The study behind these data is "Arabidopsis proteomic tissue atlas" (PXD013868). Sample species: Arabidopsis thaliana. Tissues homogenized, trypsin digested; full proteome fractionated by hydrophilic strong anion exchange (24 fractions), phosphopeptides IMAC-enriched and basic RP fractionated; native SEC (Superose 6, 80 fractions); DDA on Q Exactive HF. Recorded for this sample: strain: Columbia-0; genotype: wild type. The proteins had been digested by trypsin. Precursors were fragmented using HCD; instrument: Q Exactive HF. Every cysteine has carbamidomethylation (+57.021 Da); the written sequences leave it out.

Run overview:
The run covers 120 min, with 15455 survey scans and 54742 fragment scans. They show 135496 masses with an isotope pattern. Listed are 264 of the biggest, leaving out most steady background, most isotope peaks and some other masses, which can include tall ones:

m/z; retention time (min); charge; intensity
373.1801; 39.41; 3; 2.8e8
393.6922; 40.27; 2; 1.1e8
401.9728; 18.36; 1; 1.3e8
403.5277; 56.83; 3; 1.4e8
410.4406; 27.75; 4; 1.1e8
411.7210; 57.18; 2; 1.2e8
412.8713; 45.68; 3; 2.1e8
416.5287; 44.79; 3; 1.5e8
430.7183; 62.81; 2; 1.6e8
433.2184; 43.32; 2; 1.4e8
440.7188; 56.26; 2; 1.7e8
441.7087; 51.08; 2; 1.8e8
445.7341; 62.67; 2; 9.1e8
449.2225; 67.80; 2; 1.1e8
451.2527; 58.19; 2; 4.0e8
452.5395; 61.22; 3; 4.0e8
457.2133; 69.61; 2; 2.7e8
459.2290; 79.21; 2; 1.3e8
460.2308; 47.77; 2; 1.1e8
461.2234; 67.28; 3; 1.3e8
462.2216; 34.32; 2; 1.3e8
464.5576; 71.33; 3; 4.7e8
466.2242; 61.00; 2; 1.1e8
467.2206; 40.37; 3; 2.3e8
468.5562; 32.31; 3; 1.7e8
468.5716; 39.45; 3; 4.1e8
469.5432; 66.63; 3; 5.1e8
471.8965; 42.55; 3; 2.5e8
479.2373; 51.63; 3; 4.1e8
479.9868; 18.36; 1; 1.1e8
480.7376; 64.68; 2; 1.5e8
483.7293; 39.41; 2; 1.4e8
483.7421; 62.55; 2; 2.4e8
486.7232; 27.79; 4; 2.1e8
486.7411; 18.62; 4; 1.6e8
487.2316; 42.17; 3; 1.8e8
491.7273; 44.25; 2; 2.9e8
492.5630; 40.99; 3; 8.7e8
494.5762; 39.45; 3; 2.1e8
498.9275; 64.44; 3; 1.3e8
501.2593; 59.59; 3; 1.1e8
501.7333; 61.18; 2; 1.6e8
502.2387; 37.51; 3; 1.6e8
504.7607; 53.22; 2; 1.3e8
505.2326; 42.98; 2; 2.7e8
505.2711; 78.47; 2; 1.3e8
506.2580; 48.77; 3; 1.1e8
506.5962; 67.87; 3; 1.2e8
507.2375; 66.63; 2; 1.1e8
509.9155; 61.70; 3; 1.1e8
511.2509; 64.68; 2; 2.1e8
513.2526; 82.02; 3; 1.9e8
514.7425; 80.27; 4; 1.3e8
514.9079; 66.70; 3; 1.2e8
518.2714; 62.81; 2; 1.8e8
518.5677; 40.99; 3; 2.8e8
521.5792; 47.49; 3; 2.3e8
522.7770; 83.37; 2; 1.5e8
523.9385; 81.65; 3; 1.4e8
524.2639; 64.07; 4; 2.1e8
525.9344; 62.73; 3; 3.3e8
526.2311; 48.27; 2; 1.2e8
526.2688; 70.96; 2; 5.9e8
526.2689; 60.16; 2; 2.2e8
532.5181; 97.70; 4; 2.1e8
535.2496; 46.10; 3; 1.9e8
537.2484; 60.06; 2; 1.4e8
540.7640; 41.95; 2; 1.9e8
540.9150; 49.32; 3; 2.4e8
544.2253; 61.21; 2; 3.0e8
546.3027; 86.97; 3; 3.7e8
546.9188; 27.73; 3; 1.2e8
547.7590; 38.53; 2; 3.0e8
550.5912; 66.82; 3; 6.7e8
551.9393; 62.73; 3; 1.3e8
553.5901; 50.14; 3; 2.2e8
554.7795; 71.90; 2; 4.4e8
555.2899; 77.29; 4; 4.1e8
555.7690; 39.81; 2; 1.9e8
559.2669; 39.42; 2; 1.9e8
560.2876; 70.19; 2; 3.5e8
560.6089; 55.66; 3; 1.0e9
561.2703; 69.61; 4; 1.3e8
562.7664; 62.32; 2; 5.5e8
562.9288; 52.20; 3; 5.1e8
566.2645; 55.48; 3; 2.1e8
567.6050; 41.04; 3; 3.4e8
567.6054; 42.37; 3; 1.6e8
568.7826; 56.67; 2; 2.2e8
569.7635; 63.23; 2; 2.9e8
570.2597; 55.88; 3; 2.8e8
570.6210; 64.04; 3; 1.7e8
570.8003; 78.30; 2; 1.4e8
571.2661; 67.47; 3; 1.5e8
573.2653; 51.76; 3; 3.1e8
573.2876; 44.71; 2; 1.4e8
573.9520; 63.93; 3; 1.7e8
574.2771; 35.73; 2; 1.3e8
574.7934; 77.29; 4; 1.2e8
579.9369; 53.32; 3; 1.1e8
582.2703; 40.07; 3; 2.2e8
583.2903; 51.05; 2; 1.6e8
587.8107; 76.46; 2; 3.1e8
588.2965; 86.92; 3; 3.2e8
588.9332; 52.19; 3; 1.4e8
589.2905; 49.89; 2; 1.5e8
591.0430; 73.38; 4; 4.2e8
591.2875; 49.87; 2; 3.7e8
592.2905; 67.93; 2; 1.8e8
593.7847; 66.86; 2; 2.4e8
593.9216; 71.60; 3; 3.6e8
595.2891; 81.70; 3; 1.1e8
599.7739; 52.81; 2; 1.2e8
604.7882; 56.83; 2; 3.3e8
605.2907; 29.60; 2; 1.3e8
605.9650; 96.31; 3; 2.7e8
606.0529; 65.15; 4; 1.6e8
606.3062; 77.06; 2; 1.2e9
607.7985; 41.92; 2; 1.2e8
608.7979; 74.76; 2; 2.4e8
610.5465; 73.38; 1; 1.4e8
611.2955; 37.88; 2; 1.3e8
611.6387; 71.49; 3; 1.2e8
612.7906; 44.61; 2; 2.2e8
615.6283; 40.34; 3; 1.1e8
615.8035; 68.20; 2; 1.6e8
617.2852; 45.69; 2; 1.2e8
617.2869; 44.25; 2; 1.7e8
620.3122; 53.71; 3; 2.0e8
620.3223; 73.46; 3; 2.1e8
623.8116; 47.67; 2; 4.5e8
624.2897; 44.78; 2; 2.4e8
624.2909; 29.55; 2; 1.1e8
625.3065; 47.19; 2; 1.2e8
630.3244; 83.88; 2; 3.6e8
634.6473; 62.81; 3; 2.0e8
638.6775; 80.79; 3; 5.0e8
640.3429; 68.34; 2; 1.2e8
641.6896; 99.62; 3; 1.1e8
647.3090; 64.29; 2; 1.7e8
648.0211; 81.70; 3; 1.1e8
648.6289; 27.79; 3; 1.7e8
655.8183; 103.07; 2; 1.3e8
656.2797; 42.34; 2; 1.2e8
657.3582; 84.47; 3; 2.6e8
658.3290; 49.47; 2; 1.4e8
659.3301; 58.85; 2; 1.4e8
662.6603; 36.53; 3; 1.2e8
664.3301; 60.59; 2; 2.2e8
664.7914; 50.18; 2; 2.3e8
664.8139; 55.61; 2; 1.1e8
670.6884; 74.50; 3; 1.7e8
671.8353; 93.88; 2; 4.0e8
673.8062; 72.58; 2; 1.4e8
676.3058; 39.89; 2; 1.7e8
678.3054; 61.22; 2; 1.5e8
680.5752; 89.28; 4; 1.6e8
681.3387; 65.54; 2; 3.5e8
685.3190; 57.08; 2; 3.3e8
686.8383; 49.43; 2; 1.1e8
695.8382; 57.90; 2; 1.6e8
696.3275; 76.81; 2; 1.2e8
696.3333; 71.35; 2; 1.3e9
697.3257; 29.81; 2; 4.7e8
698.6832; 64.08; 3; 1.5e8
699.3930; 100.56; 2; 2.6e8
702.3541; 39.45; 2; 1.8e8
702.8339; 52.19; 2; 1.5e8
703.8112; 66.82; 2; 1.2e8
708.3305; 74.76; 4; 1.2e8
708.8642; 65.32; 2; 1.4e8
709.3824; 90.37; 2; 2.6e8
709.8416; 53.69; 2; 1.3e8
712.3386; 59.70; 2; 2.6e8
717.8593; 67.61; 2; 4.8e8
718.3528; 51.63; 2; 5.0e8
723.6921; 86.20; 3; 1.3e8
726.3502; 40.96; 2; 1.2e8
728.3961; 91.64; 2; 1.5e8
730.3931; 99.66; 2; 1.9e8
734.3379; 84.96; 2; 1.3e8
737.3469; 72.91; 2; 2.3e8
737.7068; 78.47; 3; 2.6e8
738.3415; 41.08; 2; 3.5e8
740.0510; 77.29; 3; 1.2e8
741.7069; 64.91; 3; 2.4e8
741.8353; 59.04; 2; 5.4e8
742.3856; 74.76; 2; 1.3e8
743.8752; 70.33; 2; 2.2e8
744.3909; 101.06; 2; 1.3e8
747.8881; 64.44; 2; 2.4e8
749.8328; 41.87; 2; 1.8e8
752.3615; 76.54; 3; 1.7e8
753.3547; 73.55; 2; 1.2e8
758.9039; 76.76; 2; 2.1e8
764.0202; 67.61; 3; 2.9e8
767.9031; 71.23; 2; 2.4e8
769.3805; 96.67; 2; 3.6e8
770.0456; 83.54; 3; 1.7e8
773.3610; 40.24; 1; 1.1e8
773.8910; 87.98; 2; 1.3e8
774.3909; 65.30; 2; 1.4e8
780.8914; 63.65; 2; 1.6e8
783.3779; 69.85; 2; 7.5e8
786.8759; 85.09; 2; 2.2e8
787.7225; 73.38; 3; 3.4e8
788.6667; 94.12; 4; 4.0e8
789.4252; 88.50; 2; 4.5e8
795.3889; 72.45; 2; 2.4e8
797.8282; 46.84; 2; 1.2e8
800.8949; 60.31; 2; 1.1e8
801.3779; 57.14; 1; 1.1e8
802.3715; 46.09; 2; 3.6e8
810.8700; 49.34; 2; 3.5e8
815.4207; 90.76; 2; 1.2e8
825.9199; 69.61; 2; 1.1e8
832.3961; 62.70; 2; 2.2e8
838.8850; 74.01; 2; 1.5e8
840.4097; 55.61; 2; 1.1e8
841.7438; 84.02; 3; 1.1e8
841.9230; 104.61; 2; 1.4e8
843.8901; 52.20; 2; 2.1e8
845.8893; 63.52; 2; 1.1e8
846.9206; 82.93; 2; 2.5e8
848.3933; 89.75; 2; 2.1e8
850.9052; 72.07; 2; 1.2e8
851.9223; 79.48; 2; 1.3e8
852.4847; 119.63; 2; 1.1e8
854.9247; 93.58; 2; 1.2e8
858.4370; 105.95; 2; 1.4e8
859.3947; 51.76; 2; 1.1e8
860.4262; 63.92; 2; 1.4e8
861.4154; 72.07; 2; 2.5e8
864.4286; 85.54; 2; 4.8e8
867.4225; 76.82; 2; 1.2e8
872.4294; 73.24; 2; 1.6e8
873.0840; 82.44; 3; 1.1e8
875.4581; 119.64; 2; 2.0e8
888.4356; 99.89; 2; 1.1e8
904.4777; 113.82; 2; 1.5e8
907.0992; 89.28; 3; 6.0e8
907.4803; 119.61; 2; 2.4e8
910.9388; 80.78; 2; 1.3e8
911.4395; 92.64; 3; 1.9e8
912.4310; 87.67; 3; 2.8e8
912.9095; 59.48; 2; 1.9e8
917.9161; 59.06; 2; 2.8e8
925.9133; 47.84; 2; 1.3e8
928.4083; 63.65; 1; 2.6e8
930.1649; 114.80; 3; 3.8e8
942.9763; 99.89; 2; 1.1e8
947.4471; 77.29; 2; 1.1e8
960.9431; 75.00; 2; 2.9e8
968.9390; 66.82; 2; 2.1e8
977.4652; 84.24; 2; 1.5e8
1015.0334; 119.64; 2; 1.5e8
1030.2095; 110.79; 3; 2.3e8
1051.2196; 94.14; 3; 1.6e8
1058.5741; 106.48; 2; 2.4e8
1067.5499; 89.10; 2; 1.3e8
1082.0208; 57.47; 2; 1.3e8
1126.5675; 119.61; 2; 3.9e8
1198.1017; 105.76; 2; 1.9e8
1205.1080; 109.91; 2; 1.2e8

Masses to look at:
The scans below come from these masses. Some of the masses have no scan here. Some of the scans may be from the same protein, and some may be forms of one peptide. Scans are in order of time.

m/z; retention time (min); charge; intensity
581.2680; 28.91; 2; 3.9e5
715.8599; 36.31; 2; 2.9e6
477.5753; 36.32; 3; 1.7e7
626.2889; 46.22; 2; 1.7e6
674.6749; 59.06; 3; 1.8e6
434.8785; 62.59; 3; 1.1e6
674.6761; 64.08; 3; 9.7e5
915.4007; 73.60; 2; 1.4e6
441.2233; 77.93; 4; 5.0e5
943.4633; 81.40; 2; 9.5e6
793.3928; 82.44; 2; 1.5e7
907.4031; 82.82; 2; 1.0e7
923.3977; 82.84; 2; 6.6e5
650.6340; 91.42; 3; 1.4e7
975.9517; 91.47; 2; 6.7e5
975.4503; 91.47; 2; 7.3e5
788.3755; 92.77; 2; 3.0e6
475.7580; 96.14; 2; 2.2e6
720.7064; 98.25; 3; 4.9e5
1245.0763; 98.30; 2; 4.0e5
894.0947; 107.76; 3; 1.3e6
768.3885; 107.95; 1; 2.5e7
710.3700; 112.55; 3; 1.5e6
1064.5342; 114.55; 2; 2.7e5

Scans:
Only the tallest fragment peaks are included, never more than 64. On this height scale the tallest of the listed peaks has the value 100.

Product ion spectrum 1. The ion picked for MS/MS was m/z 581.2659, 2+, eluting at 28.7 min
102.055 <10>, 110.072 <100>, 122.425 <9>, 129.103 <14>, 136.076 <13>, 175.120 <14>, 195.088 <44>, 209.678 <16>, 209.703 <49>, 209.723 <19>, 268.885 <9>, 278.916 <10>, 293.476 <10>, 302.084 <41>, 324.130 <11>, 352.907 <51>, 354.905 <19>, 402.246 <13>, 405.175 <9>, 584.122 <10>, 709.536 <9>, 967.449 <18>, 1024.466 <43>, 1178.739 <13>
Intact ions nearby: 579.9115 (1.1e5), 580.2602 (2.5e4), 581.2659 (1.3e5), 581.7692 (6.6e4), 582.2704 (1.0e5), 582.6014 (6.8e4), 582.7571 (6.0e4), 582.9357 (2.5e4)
Fragment ions:
y1: 175.120
y3: 402.246
y8: 967.449
y9: 1024.466
b2: 195.088
b3: 324.130
imm E: 102.055
imm H: 110.072
imm Y: 136.076
ID: HGEYGTDLNR
Estimated probability: 99%
Runners-up: none

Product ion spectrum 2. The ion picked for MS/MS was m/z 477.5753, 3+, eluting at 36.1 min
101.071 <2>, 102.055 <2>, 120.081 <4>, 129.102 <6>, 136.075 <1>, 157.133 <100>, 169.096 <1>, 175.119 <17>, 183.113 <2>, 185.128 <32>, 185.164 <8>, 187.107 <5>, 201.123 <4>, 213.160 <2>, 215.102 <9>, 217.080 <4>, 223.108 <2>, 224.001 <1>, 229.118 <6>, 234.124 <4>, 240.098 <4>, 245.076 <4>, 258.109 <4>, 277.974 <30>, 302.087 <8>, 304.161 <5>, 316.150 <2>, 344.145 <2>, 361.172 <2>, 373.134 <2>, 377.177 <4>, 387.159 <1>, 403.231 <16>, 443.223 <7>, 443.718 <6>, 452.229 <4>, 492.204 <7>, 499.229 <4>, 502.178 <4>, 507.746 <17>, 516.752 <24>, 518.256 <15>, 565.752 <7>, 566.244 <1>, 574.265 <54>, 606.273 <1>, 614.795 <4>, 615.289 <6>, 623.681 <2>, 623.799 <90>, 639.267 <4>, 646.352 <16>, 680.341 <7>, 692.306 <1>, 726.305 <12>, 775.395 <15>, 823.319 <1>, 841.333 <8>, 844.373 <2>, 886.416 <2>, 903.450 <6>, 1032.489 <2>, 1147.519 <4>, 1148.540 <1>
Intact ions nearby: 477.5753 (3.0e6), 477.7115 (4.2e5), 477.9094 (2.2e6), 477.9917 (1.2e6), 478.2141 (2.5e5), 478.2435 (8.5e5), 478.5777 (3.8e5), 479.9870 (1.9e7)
Fragment ions:
y1: 175.119
y2: 304.161
y3: 403.231
y4: 518.256
y5: 646.352
y6: 775.395
y7: 903.450
y7++: 452.229
y8: 1032.489
y8++: 516.752
y9: 1147.519
y9++: 574.265
y10++: 623.799
y11++: 680.341
b2: 185.128
y7-H2O++: 443.223
y7-NH3++: 443.718
y8-H2O++: 507.746
y9-NH3++: 565.752
y10-H2O++: 614.795
y10-NH3++: 615.289
a2: 157.133
int LV-CO: 185.164
int VD-CO: 187.107
int VE-CO: 201.123
int LV: 213.160
int VD: 215.102
int DE-CO: 217.080
int VE: 229.118
int EQ-H2O: 240.098
int DE: 245.076
int EQ: 258.109
int VDE: 344.145
int DEQ: 373.134
int DEQE: 502.178
imm Q: 101.071
imm E: 102.055
ID: ALVDEQEKDVER
Estimated probability: 99%
Runners-up: none

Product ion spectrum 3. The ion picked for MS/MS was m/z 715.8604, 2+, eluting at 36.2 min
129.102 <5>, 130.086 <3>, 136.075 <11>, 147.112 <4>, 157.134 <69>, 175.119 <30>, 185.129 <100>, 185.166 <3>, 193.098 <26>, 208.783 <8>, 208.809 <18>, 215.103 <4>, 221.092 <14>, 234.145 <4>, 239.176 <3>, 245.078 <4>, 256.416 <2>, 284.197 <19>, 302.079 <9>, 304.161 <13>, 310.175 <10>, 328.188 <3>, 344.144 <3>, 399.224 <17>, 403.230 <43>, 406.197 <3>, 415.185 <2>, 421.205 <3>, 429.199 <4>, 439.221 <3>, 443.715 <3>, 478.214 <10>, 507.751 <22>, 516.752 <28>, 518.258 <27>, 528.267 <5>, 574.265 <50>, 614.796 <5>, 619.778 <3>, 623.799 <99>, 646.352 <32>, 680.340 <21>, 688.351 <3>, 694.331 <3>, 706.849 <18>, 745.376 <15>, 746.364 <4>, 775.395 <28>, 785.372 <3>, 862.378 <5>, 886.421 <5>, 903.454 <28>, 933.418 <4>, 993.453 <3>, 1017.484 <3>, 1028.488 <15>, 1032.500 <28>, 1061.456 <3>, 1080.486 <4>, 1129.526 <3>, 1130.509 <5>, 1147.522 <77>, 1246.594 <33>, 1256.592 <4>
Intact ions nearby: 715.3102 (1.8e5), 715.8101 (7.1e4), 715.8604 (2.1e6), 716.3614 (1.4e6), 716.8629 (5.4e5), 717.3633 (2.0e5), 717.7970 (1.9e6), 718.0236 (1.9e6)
The same neutral mass as scan 2, at another charge and at about the same time. Shared peaks include that scan's y6, y7, y8, y8++, y9, y9++, y10++ and y11++.
Fragment ions:
y1: 175.119
y2: 304.161
y3: 403.230
y4: 518.258
y5: 646.352
y6: 775.395
y7: 903.454
y8: 1032.500
y8++: 516.752
y9: 1147.522
y9++: 574.265
y10: 1246.594
y10++: 623.799
y11++: 680.340
b2: 185.129
b3: 284.197
b4: 399.224
b5: 528.267
b7: 785.372
b9: 1028.488
b11: 1256.592
y7-NH3: 886.421
y7-NH3++: 443.715
y8-H2O++: 507.751
y10-H2O++: 614.796
a2: 157.134
precursor-H2O++: 706.849
int VD: 215.103
int DE: 245.078
int LVD: 328.188
int VDE: 344.144
ID: ALVDEQEKDVER
Estimated probability: 99%
Runners-up: none
Further peaks fit a co-eluting peptide: GYESTM(+15.99)GPIDESK, charge 2, m/z 715.31; its peaks: y1 147.112, b2 221.092, y2 234.145, y4 478.214, y6 688.351, y7 745.376, y9 993.453, y10 1080.486

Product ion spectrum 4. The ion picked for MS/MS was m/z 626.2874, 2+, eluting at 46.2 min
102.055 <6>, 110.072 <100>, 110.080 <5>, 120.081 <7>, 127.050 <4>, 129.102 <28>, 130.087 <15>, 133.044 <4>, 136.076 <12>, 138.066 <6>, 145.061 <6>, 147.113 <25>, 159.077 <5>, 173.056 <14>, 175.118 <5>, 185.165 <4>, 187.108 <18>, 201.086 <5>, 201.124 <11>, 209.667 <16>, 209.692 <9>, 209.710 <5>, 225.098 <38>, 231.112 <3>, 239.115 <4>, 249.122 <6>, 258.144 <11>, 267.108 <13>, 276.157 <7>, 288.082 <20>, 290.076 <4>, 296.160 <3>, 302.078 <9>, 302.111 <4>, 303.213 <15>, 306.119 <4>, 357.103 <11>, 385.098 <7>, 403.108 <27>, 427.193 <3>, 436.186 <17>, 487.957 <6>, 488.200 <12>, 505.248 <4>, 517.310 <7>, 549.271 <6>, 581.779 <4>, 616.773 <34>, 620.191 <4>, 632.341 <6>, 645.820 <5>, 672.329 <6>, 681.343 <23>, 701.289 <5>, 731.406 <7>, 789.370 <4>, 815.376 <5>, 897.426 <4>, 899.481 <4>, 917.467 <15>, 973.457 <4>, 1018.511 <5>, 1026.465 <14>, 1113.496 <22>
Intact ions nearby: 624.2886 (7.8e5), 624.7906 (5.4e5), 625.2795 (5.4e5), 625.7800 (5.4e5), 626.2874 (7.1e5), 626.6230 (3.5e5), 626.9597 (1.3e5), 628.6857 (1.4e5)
Fragment ions:
y1: 147.113
y3: 436.186
y4: 549.271
b2: 258.144
y1-H2O: 129.102
y1-NH3: 130.087
imm E: 102.055
imm C(cam): 133.044
ID: KEDGICLECK
Estimated probability: 50%
Runners-up: other, probability 50%

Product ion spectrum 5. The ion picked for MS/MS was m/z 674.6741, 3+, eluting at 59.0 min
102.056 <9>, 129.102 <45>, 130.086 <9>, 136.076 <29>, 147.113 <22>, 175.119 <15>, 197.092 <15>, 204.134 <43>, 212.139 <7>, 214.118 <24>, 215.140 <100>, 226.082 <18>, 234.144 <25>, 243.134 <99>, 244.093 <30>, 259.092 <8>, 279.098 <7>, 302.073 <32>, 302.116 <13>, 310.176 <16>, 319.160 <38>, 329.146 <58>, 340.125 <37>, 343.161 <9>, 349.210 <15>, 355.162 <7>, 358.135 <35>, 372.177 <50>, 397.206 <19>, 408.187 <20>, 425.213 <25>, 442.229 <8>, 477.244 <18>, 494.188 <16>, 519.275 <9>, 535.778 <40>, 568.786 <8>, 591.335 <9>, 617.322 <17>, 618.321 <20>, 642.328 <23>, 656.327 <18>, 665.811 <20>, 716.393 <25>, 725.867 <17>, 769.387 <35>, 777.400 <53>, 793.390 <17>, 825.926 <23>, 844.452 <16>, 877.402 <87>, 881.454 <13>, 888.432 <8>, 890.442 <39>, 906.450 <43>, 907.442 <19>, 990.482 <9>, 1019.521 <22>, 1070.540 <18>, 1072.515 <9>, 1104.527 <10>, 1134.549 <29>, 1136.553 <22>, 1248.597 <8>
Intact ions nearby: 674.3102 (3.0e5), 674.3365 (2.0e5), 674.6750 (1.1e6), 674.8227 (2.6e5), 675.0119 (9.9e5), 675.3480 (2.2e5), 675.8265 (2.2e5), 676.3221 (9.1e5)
Fragment ions:
y1: 147.113
y2: 204.134
y3: 319.160
y5: 519.275
y6: 656.327
y7: 793.390
y7++: 397.206
y10: 1136.553
y10++: 568.786
y11++: 618.321
y13++: 725.867
y14++: 769.387
y15++: 825.926
y16++: 890.442
b2: 243.134
b3: 372.177
y1-H2O: 129.102
y1-NH3: 130.086
y16-H2O++: 881.454
a2: 215.140
imm E: 102.056
ID: LEELSSQVTELHHSIN(+0.98)GK
Estimated probability: 99%
Runners-up: none

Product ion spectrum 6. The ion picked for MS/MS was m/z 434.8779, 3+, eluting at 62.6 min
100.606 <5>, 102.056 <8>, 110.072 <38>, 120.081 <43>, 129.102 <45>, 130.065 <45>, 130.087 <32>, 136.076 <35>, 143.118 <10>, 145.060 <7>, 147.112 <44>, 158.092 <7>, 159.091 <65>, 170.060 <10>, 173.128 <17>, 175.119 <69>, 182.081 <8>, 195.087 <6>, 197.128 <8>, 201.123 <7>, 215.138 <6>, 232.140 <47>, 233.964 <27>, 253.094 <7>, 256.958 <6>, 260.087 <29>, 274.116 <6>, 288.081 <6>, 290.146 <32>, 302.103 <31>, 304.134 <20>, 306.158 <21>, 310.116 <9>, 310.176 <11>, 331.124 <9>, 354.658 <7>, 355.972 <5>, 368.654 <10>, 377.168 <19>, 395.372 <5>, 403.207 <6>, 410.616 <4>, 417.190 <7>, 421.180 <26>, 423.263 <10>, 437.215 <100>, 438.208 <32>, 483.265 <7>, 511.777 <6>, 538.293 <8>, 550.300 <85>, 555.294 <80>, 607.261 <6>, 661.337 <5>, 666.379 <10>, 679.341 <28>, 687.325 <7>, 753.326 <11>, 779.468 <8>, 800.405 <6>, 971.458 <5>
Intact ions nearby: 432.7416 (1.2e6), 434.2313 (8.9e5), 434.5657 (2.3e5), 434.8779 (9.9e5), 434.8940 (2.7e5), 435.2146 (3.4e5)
Fragment ions:
y1: 175.119
y2: 290.146
y3: 437.215
y4: 550.300
y5: 679.341
b4: 438.208
b6: 753.326
b6++: 377.168
y1-NH3: 158.092
y5-H2O: 661.337
b3-NH3: 306.158
b4-NH3: 421.180
b5-NH3: 607.261
b5-NH3++: 304.134
b6-NH3++: 368.654
int GH: 195.087
int HD: 253.094
int GHD: 310.116
imm E: 102.056
imm H: 110.072
imm F: 120.081
imm W: 159.091
ID: KGHDWELFDR
Estimated probability: 99%
Runners-up: none

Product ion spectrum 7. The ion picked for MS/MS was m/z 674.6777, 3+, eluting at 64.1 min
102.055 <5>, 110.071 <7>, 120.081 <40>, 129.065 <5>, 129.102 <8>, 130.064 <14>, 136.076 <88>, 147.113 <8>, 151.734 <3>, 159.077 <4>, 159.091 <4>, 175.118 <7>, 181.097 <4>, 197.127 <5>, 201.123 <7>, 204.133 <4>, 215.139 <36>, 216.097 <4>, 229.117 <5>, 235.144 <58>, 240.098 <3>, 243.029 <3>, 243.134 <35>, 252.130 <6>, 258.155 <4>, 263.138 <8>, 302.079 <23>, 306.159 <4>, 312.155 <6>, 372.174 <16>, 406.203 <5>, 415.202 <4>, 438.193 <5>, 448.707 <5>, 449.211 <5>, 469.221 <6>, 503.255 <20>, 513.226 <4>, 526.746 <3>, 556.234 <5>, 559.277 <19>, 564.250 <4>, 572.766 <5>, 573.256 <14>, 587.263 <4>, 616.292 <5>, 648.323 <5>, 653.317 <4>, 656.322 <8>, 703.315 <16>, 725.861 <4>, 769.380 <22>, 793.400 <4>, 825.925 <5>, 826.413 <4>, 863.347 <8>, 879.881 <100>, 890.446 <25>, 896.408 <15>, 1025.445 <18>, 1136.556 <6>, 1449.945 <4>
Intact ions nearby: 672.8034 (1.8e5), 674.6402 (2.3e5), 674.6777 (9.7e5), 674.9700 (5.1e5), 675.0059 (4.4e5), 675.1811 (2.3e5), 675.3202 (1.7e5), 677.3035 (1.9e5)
The same precursor as scan 5, but 5 min later. The peaks in common include scan 5's y1, y2, y7, y10, y13++, y14++, y15++ and y16++.
Fragment ions:
y1: 147.113
y2: 204.133
y7: 793.400
y10: 1136.556
y13++: 725.861
y14++: 769.380
y15++: 825.925
y16++: 890.446
b2: 243.134
b3: 372.174
y1-H2O: 129.102
a2: 215.139
imm E: 102.055
imm H: 110.071
ID: LEELSSQVTELHHSIN(+0.98)GK
Estimated probability: 70%
Runners-up: other, probability 30%

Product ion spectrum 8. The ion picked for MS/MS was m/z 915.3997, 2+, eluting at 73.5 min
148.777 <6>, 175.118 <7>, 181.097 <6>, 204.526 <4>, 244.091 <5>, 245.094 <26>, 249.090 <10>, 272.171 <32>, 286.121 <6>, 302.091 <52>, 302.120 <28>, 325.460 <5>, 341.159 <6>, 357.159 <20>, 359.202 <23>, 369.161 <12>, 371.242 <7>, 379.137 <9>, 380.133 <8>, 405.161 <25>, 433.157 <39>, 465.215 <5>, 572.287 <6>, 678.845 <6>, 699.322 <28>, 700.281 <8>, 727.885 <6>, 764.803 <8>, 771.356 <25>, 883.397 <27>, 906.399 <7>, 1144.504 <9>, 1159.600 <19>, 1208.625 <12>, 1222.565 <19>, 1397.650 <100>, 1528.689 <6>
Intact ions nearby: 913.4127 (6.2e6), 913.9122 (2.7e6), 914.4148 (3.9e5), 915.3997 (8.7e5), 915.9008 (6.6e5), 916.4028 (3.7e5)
Fragment ions:
y1: 175.118
y2: 272.171
y3: 371.242
y9: 1144.504
y12: 1397.650
y12++: 699.322
y13: 1528.689
b2: 245.094
b3: 302.120
b4: 433.157
b2-CH4SO: 181.097
b4-CH4SO: 369.161
a4: 405.161
precursor-CH4SO++: 883.397
precursor-H2O++: 906.399
int PGM: 286.121
ID: M(+15.99)PGMPGVDNDNWEVPR
Estimated probability: 90%
Runners-up: none

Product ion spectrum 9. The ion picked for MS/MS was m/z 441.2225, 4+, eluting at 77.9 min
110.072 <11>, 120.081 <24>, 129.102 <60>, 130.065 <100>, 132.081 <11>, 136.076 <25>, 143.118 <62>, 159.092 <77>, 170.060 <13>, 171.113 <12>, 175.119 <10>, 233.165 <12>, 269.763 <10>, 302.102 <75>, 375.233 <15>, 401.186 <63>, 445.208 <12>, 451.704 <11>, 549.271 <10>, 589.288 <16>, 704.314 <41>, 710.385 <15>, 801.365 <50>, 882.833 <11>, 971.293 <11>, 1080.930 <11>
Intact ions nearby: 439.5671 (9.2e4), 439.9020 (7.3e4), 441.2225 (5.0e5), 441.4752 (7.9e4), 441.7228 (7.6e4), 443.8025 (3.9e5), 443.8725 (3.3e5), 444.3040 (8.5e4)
Fragment ions:
y1: 175.119
y4: 589.288
y5: 704.314
y6: 801.365
y6++: 401.186
y7++: 451.704
b2: 171.113
a2: 143.118
imm H: 110.072
imm F: 120.081
imm Y: 136.076
imm W: 159.092
ID: LGIKDFWTPDNHYR
Estimated probability: 90%
Runners-up: none

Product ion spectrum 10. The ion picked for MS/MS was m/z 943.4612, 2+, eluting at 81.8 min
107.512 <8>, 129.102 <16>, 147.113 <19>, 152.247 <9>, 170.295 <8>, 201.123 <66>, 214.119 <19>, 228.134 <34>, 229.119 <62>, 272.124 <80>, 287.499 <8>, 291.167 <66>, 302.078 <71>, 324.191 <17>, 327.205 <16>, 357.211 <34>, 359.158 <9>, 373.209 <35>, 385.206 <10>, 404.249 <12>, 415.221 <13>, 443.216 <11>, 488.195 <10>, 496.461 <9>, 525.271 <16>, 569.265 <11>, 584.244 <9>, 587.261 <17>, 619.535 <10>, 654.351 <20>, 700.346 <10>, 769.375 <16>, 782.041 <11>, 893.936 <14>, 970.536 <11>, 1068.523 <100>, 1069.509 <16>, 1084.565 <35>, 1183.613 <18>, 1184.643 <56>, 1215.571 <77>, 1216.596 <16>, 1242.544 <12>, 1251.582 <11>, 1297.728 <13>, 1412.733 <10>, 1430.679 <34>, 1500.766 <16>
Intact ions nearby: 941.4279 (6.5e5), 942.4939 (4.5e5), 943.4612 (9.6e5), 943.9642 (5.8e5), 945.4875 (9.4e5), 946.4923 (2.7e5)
Fragment ions:
y1: 147.113
y3: 291.167
y4: 404.249
y6: 654.351
y7: 769.375
y10: 1068.523
y13: 1430.679
b2: 229.119
y1-H2O: 129.102
b3-H2O: 324.191
b5-H2O: 525.271
a2: 201.123
int LN: 228.134
int VLN: 327.205
ID: EVLNSQFGLEDSYIGSK
Estimated probability: 99%
Runners-up: none

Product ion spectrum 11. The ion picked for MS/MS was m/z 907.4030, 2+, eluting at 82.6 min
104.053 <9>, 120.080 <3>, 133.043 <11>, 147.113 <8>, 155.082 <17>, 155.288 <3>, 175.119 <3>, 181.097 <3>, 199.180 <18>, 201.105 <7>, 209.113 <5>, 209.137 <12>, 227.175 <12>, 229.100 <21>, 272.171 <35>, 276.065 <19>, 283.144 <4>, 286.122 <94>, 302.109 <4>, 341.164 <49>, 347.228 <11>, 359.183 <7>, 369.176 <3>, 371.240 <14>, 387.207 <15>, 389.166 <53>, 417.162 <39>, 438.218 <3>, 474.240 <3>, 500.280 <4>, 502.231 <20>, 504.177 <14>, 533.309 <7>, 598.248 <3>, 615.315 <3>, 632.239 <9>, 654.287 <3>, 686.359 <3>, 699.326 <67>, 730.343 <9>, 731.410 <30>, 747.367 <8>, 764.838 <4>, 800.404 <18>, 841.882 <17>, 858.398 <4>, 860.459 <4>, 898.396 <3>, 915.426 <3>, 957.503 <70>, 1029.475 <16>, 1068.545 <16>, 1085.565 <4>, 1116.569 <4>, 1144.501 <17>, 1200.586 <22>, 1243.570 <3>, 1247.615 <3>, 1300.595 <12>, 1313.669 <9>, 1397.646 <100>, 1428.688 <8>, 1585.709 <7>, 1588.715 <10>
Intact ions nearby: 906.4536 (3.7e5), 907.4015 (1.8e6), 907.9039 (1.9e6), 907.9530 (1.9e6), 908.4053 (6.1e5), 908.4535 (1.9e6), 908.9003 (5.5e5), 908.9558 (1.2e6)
Against scan 8, the neutral mass is about 15.99 Da lighter. Shared peaks include scan 8's y1, y2, y3, y9, y12 and y12++. Shifted by that mass: scan 8's b2 to 229.100, b3 to 286.122, b4 to 417.162.
Fragment ions:
y1: 175.119
y2: 272.171
y3: 371.240
y4: 500.280
y5: 686.359
y6: 800.404
y7: 915.426
y8: 1029.475
y9: 1144.501
y10: 1243.570
y11: 1300.595
y12: 1397.646
y12++: 699.326
y13++: 764.838
y14: 1585.709
y15++: 841.882
b2: 229.100
b3: 286.122
b4: 417.162
a2: 201.105
a4: 389.166
precursor-H2O++: 898.396
int PG: 155.082
int PGVD: 369.176
int PGVDND: 598.248
imm M: 104.053
ID: MPGMPGVDNDNWEVPR
Estimated probability: 99%
Runners-up: none
Further peaks fit a co-eluting peptide: LLCDLDQPEPTWTVK, charge 2, m/z 907.95; its peaks: y1 147.113, b2 227.175, y3 347.228, b3 387.207, b4 502.231, y4 533.309, b5 615.315, b6 730.343, y6 731.410, b7 858.398, y8 957.503, y9 1085.565, y10 1200.586, y11 1313.669

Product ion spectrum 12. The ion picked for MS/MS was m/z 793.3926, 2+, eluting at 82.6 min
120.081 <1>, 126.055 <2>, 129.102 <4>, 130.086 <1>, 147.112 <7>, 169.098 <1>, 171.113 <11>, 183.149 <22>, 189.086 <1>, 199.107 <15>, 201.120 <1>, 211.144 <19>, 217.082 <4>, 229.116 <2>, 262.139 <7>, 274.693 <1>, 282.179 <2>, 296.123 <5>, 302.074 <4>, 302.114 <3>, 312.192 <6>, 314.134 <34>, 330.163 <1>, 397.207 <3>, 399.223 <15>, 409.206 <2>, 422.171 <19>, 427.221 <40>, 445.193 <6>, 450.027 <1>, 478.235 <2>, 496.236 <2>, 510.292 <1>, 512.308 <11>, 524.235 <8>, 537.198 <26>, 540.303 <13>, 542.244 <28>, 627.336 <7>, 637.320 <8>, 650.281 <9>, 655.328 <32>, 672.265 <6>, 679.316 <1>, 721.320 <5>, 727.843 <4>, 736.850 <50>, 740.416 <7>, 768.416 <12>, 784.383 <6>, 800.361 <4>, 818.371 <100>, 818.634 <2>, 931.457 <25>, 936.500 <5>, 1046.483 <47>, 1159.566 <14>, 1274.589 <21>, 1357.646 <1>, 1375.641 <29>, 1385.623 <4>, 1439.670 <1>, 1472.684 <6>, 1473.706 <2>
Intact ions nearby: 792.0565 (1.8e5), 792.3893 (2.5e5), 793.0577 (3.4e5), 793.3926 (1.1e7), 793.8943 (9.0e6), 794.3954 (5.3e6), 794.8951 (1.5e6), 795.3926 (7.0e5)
Fragment ions:
y1: 147.112
y2: 262.139
y3: 422.171
y4: 537.198
y5: 650.281
y6: 721.320
y7: 818.371
y8: 931.457
y9: 1046.483
y10: 1159.566
y11: 1274.589
y12: 1375.641
y13: 1472.684
y13++: 736.850
b2: 211.144
b3: 312.192
b4: 427.221
b5: 540.303
b6: 655.328
b7: 768.416
b9: 936.500
b13: 1439.670
y1-H2O: 129.102
y1-NH3: 130.086
y7-H2O: 800.361
y12-H2O++: 679.316
y13-H2O++: 727.843
b4-H2O: 409.206
b6-H2O: 637.320
a2: 183.149
a4: 399.223
a5: 512.308
a6: 627.336
a7: 740.416
precursor-H2O++: 784.383
int PA: 169.098
int PT-CO: 171.113
int TD-CO: 189.086
int PT: 199.107
int TD: 217.082
int DI: 229.116
int LPA: 282.179
int PTD-H2O: 296.123
int PTD: 314.134
int DLPA: 397.207
int TDID: 445.193
int PTDID: 542.244
int PAIDCD: 672.265
ID: IPTDIDLPAIDCDK
Estimated probability: 99%
Runners-up: none

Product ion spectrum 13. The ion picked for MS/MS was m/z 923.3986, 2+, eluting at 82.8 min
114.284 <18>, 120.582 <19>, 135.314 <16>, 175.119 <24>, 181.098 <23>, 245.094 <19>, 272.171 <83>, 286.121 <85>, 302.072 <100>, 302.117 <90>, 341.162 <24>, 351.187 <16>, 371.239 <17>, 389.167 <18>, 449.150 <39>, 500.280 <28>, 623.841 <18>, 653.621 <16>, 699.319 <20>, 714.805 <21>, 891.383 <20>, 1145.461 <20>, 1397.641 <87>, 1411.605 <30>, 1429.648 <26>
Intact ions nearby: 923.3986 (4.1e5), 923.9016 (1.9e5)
Against scan 8, the neutral mass is about 16.00 Da heavier. The peaks in common include scan 8's b2, b3, y1, y2, y3, y12 and y12++. Moved by the same mass: scan 8's b4 to 449.150.
Fragment ions:
y1: 175.119
y2: 272.171
y3: 371.239
y4: 500.280
y12: 1397.641
y12++: 699.319
b2: 245.094
b3: 302.117
b4: 449.150
b2-CH4SO: 181.098
ID: M(+15.99)PGM(+15.99)PGVDNDNWEVPR
Estimated probability: 90%
Runners-up: none

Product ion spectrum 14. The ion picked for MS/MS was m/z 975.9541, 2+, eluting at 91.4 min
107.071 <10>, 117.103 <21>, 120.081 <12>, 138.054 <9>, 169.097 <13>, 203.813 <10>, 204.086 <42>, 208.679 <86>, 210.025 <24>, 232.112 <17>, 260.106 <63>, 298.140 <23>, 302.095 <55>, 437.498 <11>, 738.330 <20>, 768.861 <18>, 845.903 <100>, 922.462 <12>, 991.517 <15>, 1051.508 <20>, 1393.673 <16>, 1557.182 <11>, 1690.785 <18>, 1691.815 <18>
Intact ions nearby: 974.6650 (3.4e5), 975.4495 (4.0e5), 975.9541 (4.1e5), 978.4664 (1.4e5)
Fragment ions:
y5: 738.330
y7: 922.462
y8: 1051.508
y11: 1393.673
y14: 1690.785
y14++: 845.903
b2: 260.106
a2: 232.112
int PA: 169.097
int PAE: 298.140
imm F: 120.081
ID: VCPAEENVEAICHFFK at M+1
Estimated probability: 90%
Runners-up: none

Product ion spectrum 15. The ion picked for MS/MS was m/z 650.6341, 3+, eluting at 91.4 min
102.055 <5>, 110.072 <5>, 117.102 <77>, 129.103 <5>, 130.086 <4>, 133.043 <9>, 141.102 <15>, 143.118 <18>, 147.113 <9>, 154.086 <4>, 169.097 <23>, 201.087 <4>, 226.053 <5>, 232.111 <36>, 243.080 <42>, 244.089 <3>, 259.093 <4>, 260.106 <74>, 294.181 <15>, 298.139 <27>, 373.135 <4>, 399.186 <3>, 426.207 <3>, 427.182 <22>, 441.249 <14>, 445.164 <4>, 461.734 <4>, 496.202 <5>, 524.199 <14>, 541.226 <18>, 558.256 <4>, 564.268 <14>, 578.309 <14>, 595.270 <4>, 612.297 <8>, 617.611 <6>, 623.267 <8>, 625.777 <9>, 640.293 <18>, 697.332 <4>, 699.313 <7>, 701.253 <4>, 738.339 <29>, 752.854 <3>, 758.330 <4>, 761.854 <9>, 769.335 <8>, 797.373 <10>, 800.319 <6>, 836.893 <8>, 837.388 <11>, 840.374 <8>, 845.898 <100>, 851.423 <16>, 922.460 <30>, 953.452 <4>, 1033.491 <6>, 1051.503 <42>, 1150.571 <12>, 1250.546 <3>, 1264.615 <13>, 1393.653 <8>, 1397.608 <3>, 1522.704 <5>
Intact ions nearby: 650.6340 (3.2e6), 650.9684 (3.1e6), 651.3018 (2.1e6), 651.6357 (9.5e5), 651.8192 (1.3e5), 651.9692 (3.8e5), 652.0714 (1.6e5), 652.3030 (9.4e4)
Fragment ions:
y1: 147.113
y2: 294.181
y3: 441.249
y4: 578.309
y5: 738.339
y6: 851.423
y7: 922.460
y7++: 461.734
y8: 1051.503
y9: 1150.571
y10: 1264.615
y11: 1393.653
y11++: 697.332
y12: 1522.704
y12++: 761.854
y13++: 797.373
y14++: 845.898
y14+++: 564.268
y15+++: 617.611
b2: 260.106
b7: 800.319
y1-H2O: 129.103
y1-NH3: 130.086
y8-H2O: 1033.491
y12-H2O++: 752.854
y14-H2O++: 836.893
y14-NH3++: 837.388
a2: 232.111
int PA-CO: 141.102
int PA: 169.097
int AE: 201.087
int EE: 259.093
int PAE: 298.139
int EEN: 373.135
int PAEE: 427.182
int CHF: 445.164
int PAEEN: 541.226
int PAEENV: 640.293
imm E: 102.055
imm H: 110.072
imm C(cam): 133.043
ID: VCPAEENVEAICHFFK
Estimated probability: 99%
Runners-up: none

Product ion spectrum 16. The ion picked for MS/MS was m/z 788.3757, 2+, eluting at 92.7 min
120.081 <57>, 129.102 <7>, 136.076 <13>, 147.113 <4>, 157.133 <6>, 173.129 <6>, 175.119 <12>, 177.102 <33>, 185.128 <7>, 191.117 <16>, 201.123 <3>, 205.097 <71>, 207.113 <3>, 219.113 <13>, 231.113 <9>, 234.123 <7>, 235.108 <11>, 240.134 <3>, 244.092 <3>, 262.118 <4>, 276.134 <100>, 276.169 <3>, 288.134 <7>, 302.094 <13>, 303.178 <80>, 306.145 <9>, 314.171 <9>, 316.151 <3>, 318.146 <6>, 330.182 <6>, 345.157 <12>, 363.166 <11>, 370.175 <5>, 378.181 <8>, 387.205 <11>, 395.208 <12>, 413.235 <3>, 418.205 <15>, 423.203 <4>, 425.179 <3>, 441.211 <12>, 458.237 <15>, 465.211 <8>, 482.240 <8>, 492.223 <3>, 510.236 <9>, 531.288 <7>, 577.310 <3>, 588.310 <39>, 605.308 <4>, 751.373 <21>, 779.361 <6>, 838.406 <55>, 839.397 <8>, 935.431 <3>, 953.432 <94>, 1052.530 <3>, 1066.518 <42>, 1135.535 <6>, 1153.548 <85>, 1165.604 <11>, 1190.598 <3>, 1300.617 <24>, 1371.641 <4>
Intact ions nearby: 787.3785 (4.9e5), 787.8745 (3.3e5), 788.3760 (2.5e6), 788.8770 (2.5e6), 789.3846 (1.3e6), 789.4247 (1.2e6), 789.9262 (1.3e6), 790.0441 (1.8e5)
Fragment ions:
y1: 175.119
y2: 303.178
y3: 418.205
y4: 531.288
y5: 588.310
y6: 751.373
y7: 838.406
y8: 953.432
y9: 1066.518
y10: 1153.548
y11: 1300.617
b2: 205.097
b3: 276.134
b4: 423.203
b5: 510.236
y10-H2O: 1135.535
b5-H2O: 492.223
b6-H2O: 605.308
a2: 177.102
a4: 395.208
a5: 482.240
int SI-CO: 173.129
int FA-CO: 191.117
int SI: 201.123
int FS-CO: 207.113
int FA: 219.113
int FS: 235.108
int DQ: 244.092
int AFS-H2O: 288.134
int AFS: 306.145
int SID: 316.151
imm F: 120.081
imm Y: 136.076
ID: GFAFSIDSYGLDQR
Estimated probability: 99%
Runners-up: none

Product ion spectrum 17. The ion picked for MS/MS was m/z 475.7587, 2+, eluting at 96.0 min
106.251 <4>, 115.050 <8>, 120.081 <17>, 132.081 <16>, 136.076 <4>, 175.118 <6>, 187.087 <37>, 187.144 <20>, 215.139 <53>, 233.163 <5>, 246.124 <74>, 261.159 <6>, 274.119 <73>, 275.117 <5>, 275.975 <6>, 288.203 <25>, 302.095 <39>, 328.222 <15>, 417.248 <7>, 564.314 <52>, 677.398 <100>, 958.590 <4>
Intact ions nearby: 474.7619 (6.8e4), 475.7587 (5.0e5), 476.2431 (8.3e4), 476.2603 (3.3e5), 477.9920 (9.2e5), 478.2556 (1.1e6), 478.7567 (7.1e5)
Fragment ions:
y1: 175.118
y2: 288.203
y3: 417.248
y4: 564.314
y5: 677.398
b2: 274.119
a2: 246.124
int IF-CO: 233.163
int IF: 261.159
imm F: 120.081
ID: SWIFELR
Estimated probability: 99%
Runners-up: none

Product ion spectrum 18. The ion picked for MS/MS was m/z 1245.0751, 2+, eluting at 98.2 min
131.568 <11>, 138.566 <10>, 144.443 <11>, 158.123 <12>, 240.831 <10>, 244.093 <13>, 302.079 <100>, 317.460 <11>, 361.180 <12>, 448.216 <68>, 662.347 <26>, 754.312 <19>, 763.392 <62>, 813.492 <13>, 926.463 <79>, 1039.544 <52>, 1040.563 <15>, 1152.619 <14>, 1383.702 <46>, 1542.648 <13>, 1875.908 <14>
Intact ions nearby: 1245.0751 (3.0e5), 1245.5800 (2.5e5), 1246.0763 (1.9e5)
Fragment ions:
y3: 361.180
y4: 448.216
y6: 662.347
y7: 763.392
y8: 926.463
y9: 1039.544
y10: 1152.619
y12: 1383.702
y16: 1875.908
int QD: 244.093
ID: LQDGAECGFQCALLYTTISGER
Estimated probability: 90%
Runners-up: none

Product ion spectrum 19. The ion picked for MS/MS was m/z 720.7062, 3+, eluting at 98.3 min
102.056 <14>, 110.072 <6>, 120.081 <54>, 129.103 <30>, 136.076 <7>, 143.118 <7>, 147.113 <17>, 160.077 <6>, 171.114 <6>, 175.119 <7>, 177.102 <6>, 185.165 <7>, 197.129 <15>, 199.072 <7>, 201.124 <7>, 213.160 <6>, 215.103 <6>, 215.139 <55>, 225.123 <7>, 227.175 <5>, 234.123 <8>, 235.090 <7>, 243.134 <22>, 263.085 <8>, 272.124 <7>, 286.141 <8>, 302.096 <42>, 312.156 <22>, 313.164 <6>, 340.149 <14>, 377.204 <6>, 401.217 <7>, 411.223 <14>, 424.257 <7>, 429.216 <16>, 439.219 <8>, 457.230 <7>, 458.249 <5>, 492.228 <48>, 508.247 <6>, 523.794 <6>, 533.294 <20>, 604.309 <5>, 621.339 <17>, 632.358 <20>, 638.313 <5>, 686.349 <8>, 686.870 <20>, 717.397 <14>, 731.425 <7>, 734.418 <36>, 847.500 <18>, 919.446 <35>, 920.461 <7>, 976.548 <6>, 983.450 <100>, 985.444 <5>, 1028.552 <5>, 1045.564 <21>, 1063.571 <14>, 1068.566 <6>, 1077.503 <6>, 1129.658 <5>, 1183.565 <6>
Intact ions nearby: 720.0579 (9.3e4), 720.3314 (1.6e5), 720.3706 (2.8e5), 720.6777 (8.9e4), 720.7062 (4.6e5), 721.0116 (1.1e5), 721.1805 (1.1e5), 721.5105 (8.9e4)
Fragment ions:
y1: 147.113
y5: 638.313
y8: 983.450
y8++: 492.228
y10: 1183.565
b4: 508.247
b5: 621.339
b6: 734.418
b7: 847.500
b7++: 424.257
b8: 976.548
b9: 1063.571
y1-H2O: 129.103
y8-CH4SO: 919.446
b5-NH3: 604.309
b6-NH3: 717.397
b9-H2O: 1045.564
int SI: 201.124
int LE-CO: 215.139
int LE-H2O: 225.123
int IL: 227.175
int LE: 243.134
imm E: 102.056
imm H: 110.072
imm F: 120.081
ID: QHLEILLESIPTM(+15.99)FQESK at M+1
Estimated probability: 99%
Runners-up: none

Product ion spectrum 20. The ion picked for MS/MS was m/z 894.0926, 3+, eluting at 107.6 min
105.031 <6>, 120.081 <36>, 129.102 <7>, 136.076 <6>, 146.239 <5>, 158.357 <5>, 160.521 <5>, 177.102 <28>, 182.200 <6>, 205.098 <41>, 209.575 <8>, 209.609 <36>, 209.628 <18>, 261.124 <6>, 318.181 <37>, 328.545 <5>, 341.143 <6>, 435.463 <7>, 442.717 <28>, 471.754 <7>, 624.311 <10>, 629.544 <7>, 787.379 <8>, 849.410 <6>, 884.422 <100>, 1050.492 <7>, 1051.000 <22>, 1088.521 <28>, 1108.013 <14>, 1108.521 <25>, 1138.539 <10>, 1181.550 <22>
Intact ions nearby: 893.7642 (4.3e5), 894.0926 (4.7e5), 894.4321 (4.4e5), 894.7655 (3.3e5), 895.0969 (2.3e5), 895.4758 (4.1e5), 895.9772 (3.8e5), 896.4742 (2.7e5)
Fragment ions:
y6: 624.311
y7: 787.379
y8: 884.422
y8++: 442.717
y10: 1088.521
y15++: 849.410
y18++: 1050.492
y19++: 1108.013
y20++: 1181.550
b2: 205.098
b3: 318.181
b9: 1138.539
a2: 177.102
int PY: 261.124
imm F: 120.081
imm Y: 136.076
y18++ isotope: 1051.000
y19++ isotope: 1108.521
ID: GFLFDCIERPNELGFPYSAGSFR at M+1
Estimated probability: 90%
Runners-up: none

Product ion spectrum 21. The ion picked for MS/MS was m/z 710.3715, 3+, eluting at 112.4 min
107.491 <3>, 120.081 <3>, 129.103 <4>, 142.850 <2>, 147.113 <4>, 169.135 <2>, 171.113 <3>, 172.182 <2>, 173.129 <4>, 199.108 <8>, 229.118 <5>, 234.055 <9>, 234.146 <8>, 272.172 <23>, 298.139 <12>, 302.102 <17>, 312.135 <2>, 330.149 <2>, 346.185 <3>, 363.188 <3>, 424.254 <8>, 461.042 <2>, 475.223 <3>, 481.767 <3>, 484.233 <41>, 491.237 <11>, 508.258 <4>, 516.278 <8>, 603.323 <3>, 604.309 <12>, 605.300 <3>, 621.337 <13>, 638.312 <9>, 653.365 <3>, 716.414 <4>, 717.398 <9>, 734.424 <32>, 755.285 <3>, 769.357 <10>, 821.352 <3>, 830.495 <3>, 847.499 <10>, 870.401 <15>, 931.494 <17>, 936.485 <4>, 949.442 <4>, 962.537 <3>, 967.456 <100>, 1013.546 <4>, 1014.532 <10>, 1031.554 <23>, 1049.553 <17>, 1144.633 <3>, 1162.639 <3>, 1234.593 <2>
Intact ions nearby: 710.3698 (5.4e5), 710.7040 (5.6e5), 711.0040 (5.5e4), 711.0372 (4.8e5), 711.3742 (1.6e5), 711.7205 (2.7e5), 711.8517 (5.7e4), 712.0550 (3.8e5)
Fragment ions:
y1: 147.113
y2: 234.146
y3: 363.188
y4: 491.237
y5: 638.312
y6: 769.357
y7: 870.401
y8: 967.456
y8++: 484.233
b4: 508.258
b5: 621.337
b6: 734.424
b7: 847.499
b7++: 424.254
b8: 962.537
b8++: 481.767
b9: 1049.553
b10: 1162.639
y1-H2O: 129.103
y8-H2O: 949.442
y8-H2O++: 475.223
b5-H2O: 603.323
b5-NH3: 604.309
b6-H2O: 716.414
b6-NH3: 717.398
b9-H2O: 1031.554
b9-H2O++: 516.278
b10-H2O: 1144.633
int PT-CO: 171.113
int PT: 199.108
int LD: 229.118
int PTM-H2O: 312.135
int PTM: 330.149
imm F: 120.081
ID: QHLELLLDSIPTMFQESK
Estimated probability: 99%
Runners-up: none

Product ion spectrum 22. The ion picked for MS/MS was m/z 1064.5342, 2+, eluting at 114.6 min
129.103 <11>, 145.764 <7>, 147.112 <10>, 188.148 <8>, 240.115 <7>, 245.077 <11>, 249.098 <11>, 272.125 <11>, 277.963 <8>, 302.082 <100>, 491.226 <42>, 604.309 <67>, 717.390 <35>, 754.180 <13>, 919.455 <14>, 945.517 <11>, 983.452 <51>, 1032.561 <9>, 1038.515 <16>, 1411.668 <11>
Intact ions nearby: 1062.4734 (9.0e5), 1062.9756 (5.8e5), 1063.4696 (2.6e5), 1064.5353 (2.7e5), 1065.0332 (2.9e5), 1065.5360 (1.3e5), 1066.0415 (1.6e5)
Fragment ions:
y1: 147.112
y8: 983.452
y12: 1411.668
b2: 249.098
b4: 491.226
b5: 604.309
b6: 717.390
b8: 945.517
y1-H2O: 129.103
y8-CH4SO: 919.455
ID: (-17.03)-QHLELLLDSIPTM(+15.99)FQESK
Estimated probability: 90%
Runners-up: none

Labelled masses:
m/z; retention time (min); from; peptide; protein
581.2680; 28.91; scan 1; HGEYGTDLNR; FPGS2
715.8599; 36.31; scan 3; ALVDEQEKDVER; SMC5
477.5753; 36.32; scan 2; ALVDEQEKDVER; SMC5
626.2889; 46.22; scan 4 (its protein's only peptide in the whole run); KEDGICLECK (uncertain); T12H20.13, if the peptide is right (rests on one peptide)
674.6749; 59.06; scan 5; LEELSSQVTELHHSIN(+0.98)GK; SMC5
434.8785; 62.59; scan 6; KGHDWELFDR; ycf2-A
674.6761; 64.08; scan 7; LEELSSQVTELHHSIN(+0.98)GK (uncertain); SMC5, if the peptide is right
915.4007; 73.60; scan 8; M(+15.99)PGMPGVDNDNWEVPR; EIF(ISO)4G1
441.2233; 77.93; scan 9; LGIKDFWTPDNHYR; SMC5
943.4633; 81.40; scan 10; EVLNSQFGLEDSYIGSK; SMC5
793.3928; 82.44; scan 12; IPTDIDLPAIDCDK; SEC24B
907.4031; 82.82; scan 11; MPGMPGVDNDNWEVPR; EIF(ISO)4G1
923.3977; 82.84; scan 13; M(+15.99)PGM(+15.99)PGVDNDNWEVPR; EIF(ISO)4G1
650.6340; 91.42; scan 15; VCPAEENVEAICHFFK; EIF(ISO)4G1
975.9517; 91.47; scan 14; VCPAEENVEAICHFFK at M+1; EIF(ISO)4G1
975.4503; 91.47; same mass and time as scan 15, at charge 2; VCPAEENVEAICHFFK; EIF(ISO)4G1
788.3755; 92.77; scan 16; GFAFSIDSYGLDQR; ycf2-A
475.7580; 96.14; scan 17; SWIFELR; ycf2-A
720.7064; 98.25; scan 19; QHLEILLESIPTM(+15.99)FQESK at M+1; SEC24B
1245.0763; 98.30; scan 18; LQDGAECGFQCALLYTTISGER; SEC24B
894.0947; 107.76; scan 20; GFLFDCIERPNELGFPYSAGSFR at M+1; ycf2-A
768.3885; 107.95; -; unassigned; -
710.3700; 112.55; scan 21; QHLELLLDSIPTMFQESK; a variant or close relative of SEC24B
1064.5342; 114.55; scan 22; (-17.03)-QHLELLLDSIPTM(+15.99)FQESK; a variant or close relative of SEC24B

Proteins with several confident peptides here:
- Scans 2, 3, 5, 9 and 10: 4 peptides of Structural maintenance of chromosomes protein 5 (SMC5, Q9LFS8). These scans cover residues 212-223, 371-388, 547-563 and 575-588 of its 1053 residues. Scan 7 may belong here too.
- Scans 6, 16, 17 and 20: 4 peptides of Protein Ycf2 (ycf2-A, P56786). These scans cover residues 8-14, 229-238, 635-648 and 2099-2121 of its 2294 residues.
- Scans 8, 11, 13, 14 and 15: 2 peptides of Eukaryotic translation initiation factor isoform 4G-1 (EIF(ISO)4G1, Q93ZT6). These scans cover residues 376-391 and 512-527 of its 780 residues.
- Scans 12, 18, 19, 21 and 22: 4 peptides of Protein transport protein SEC24 B (SEC24B, Q9M291) or of its close relatives.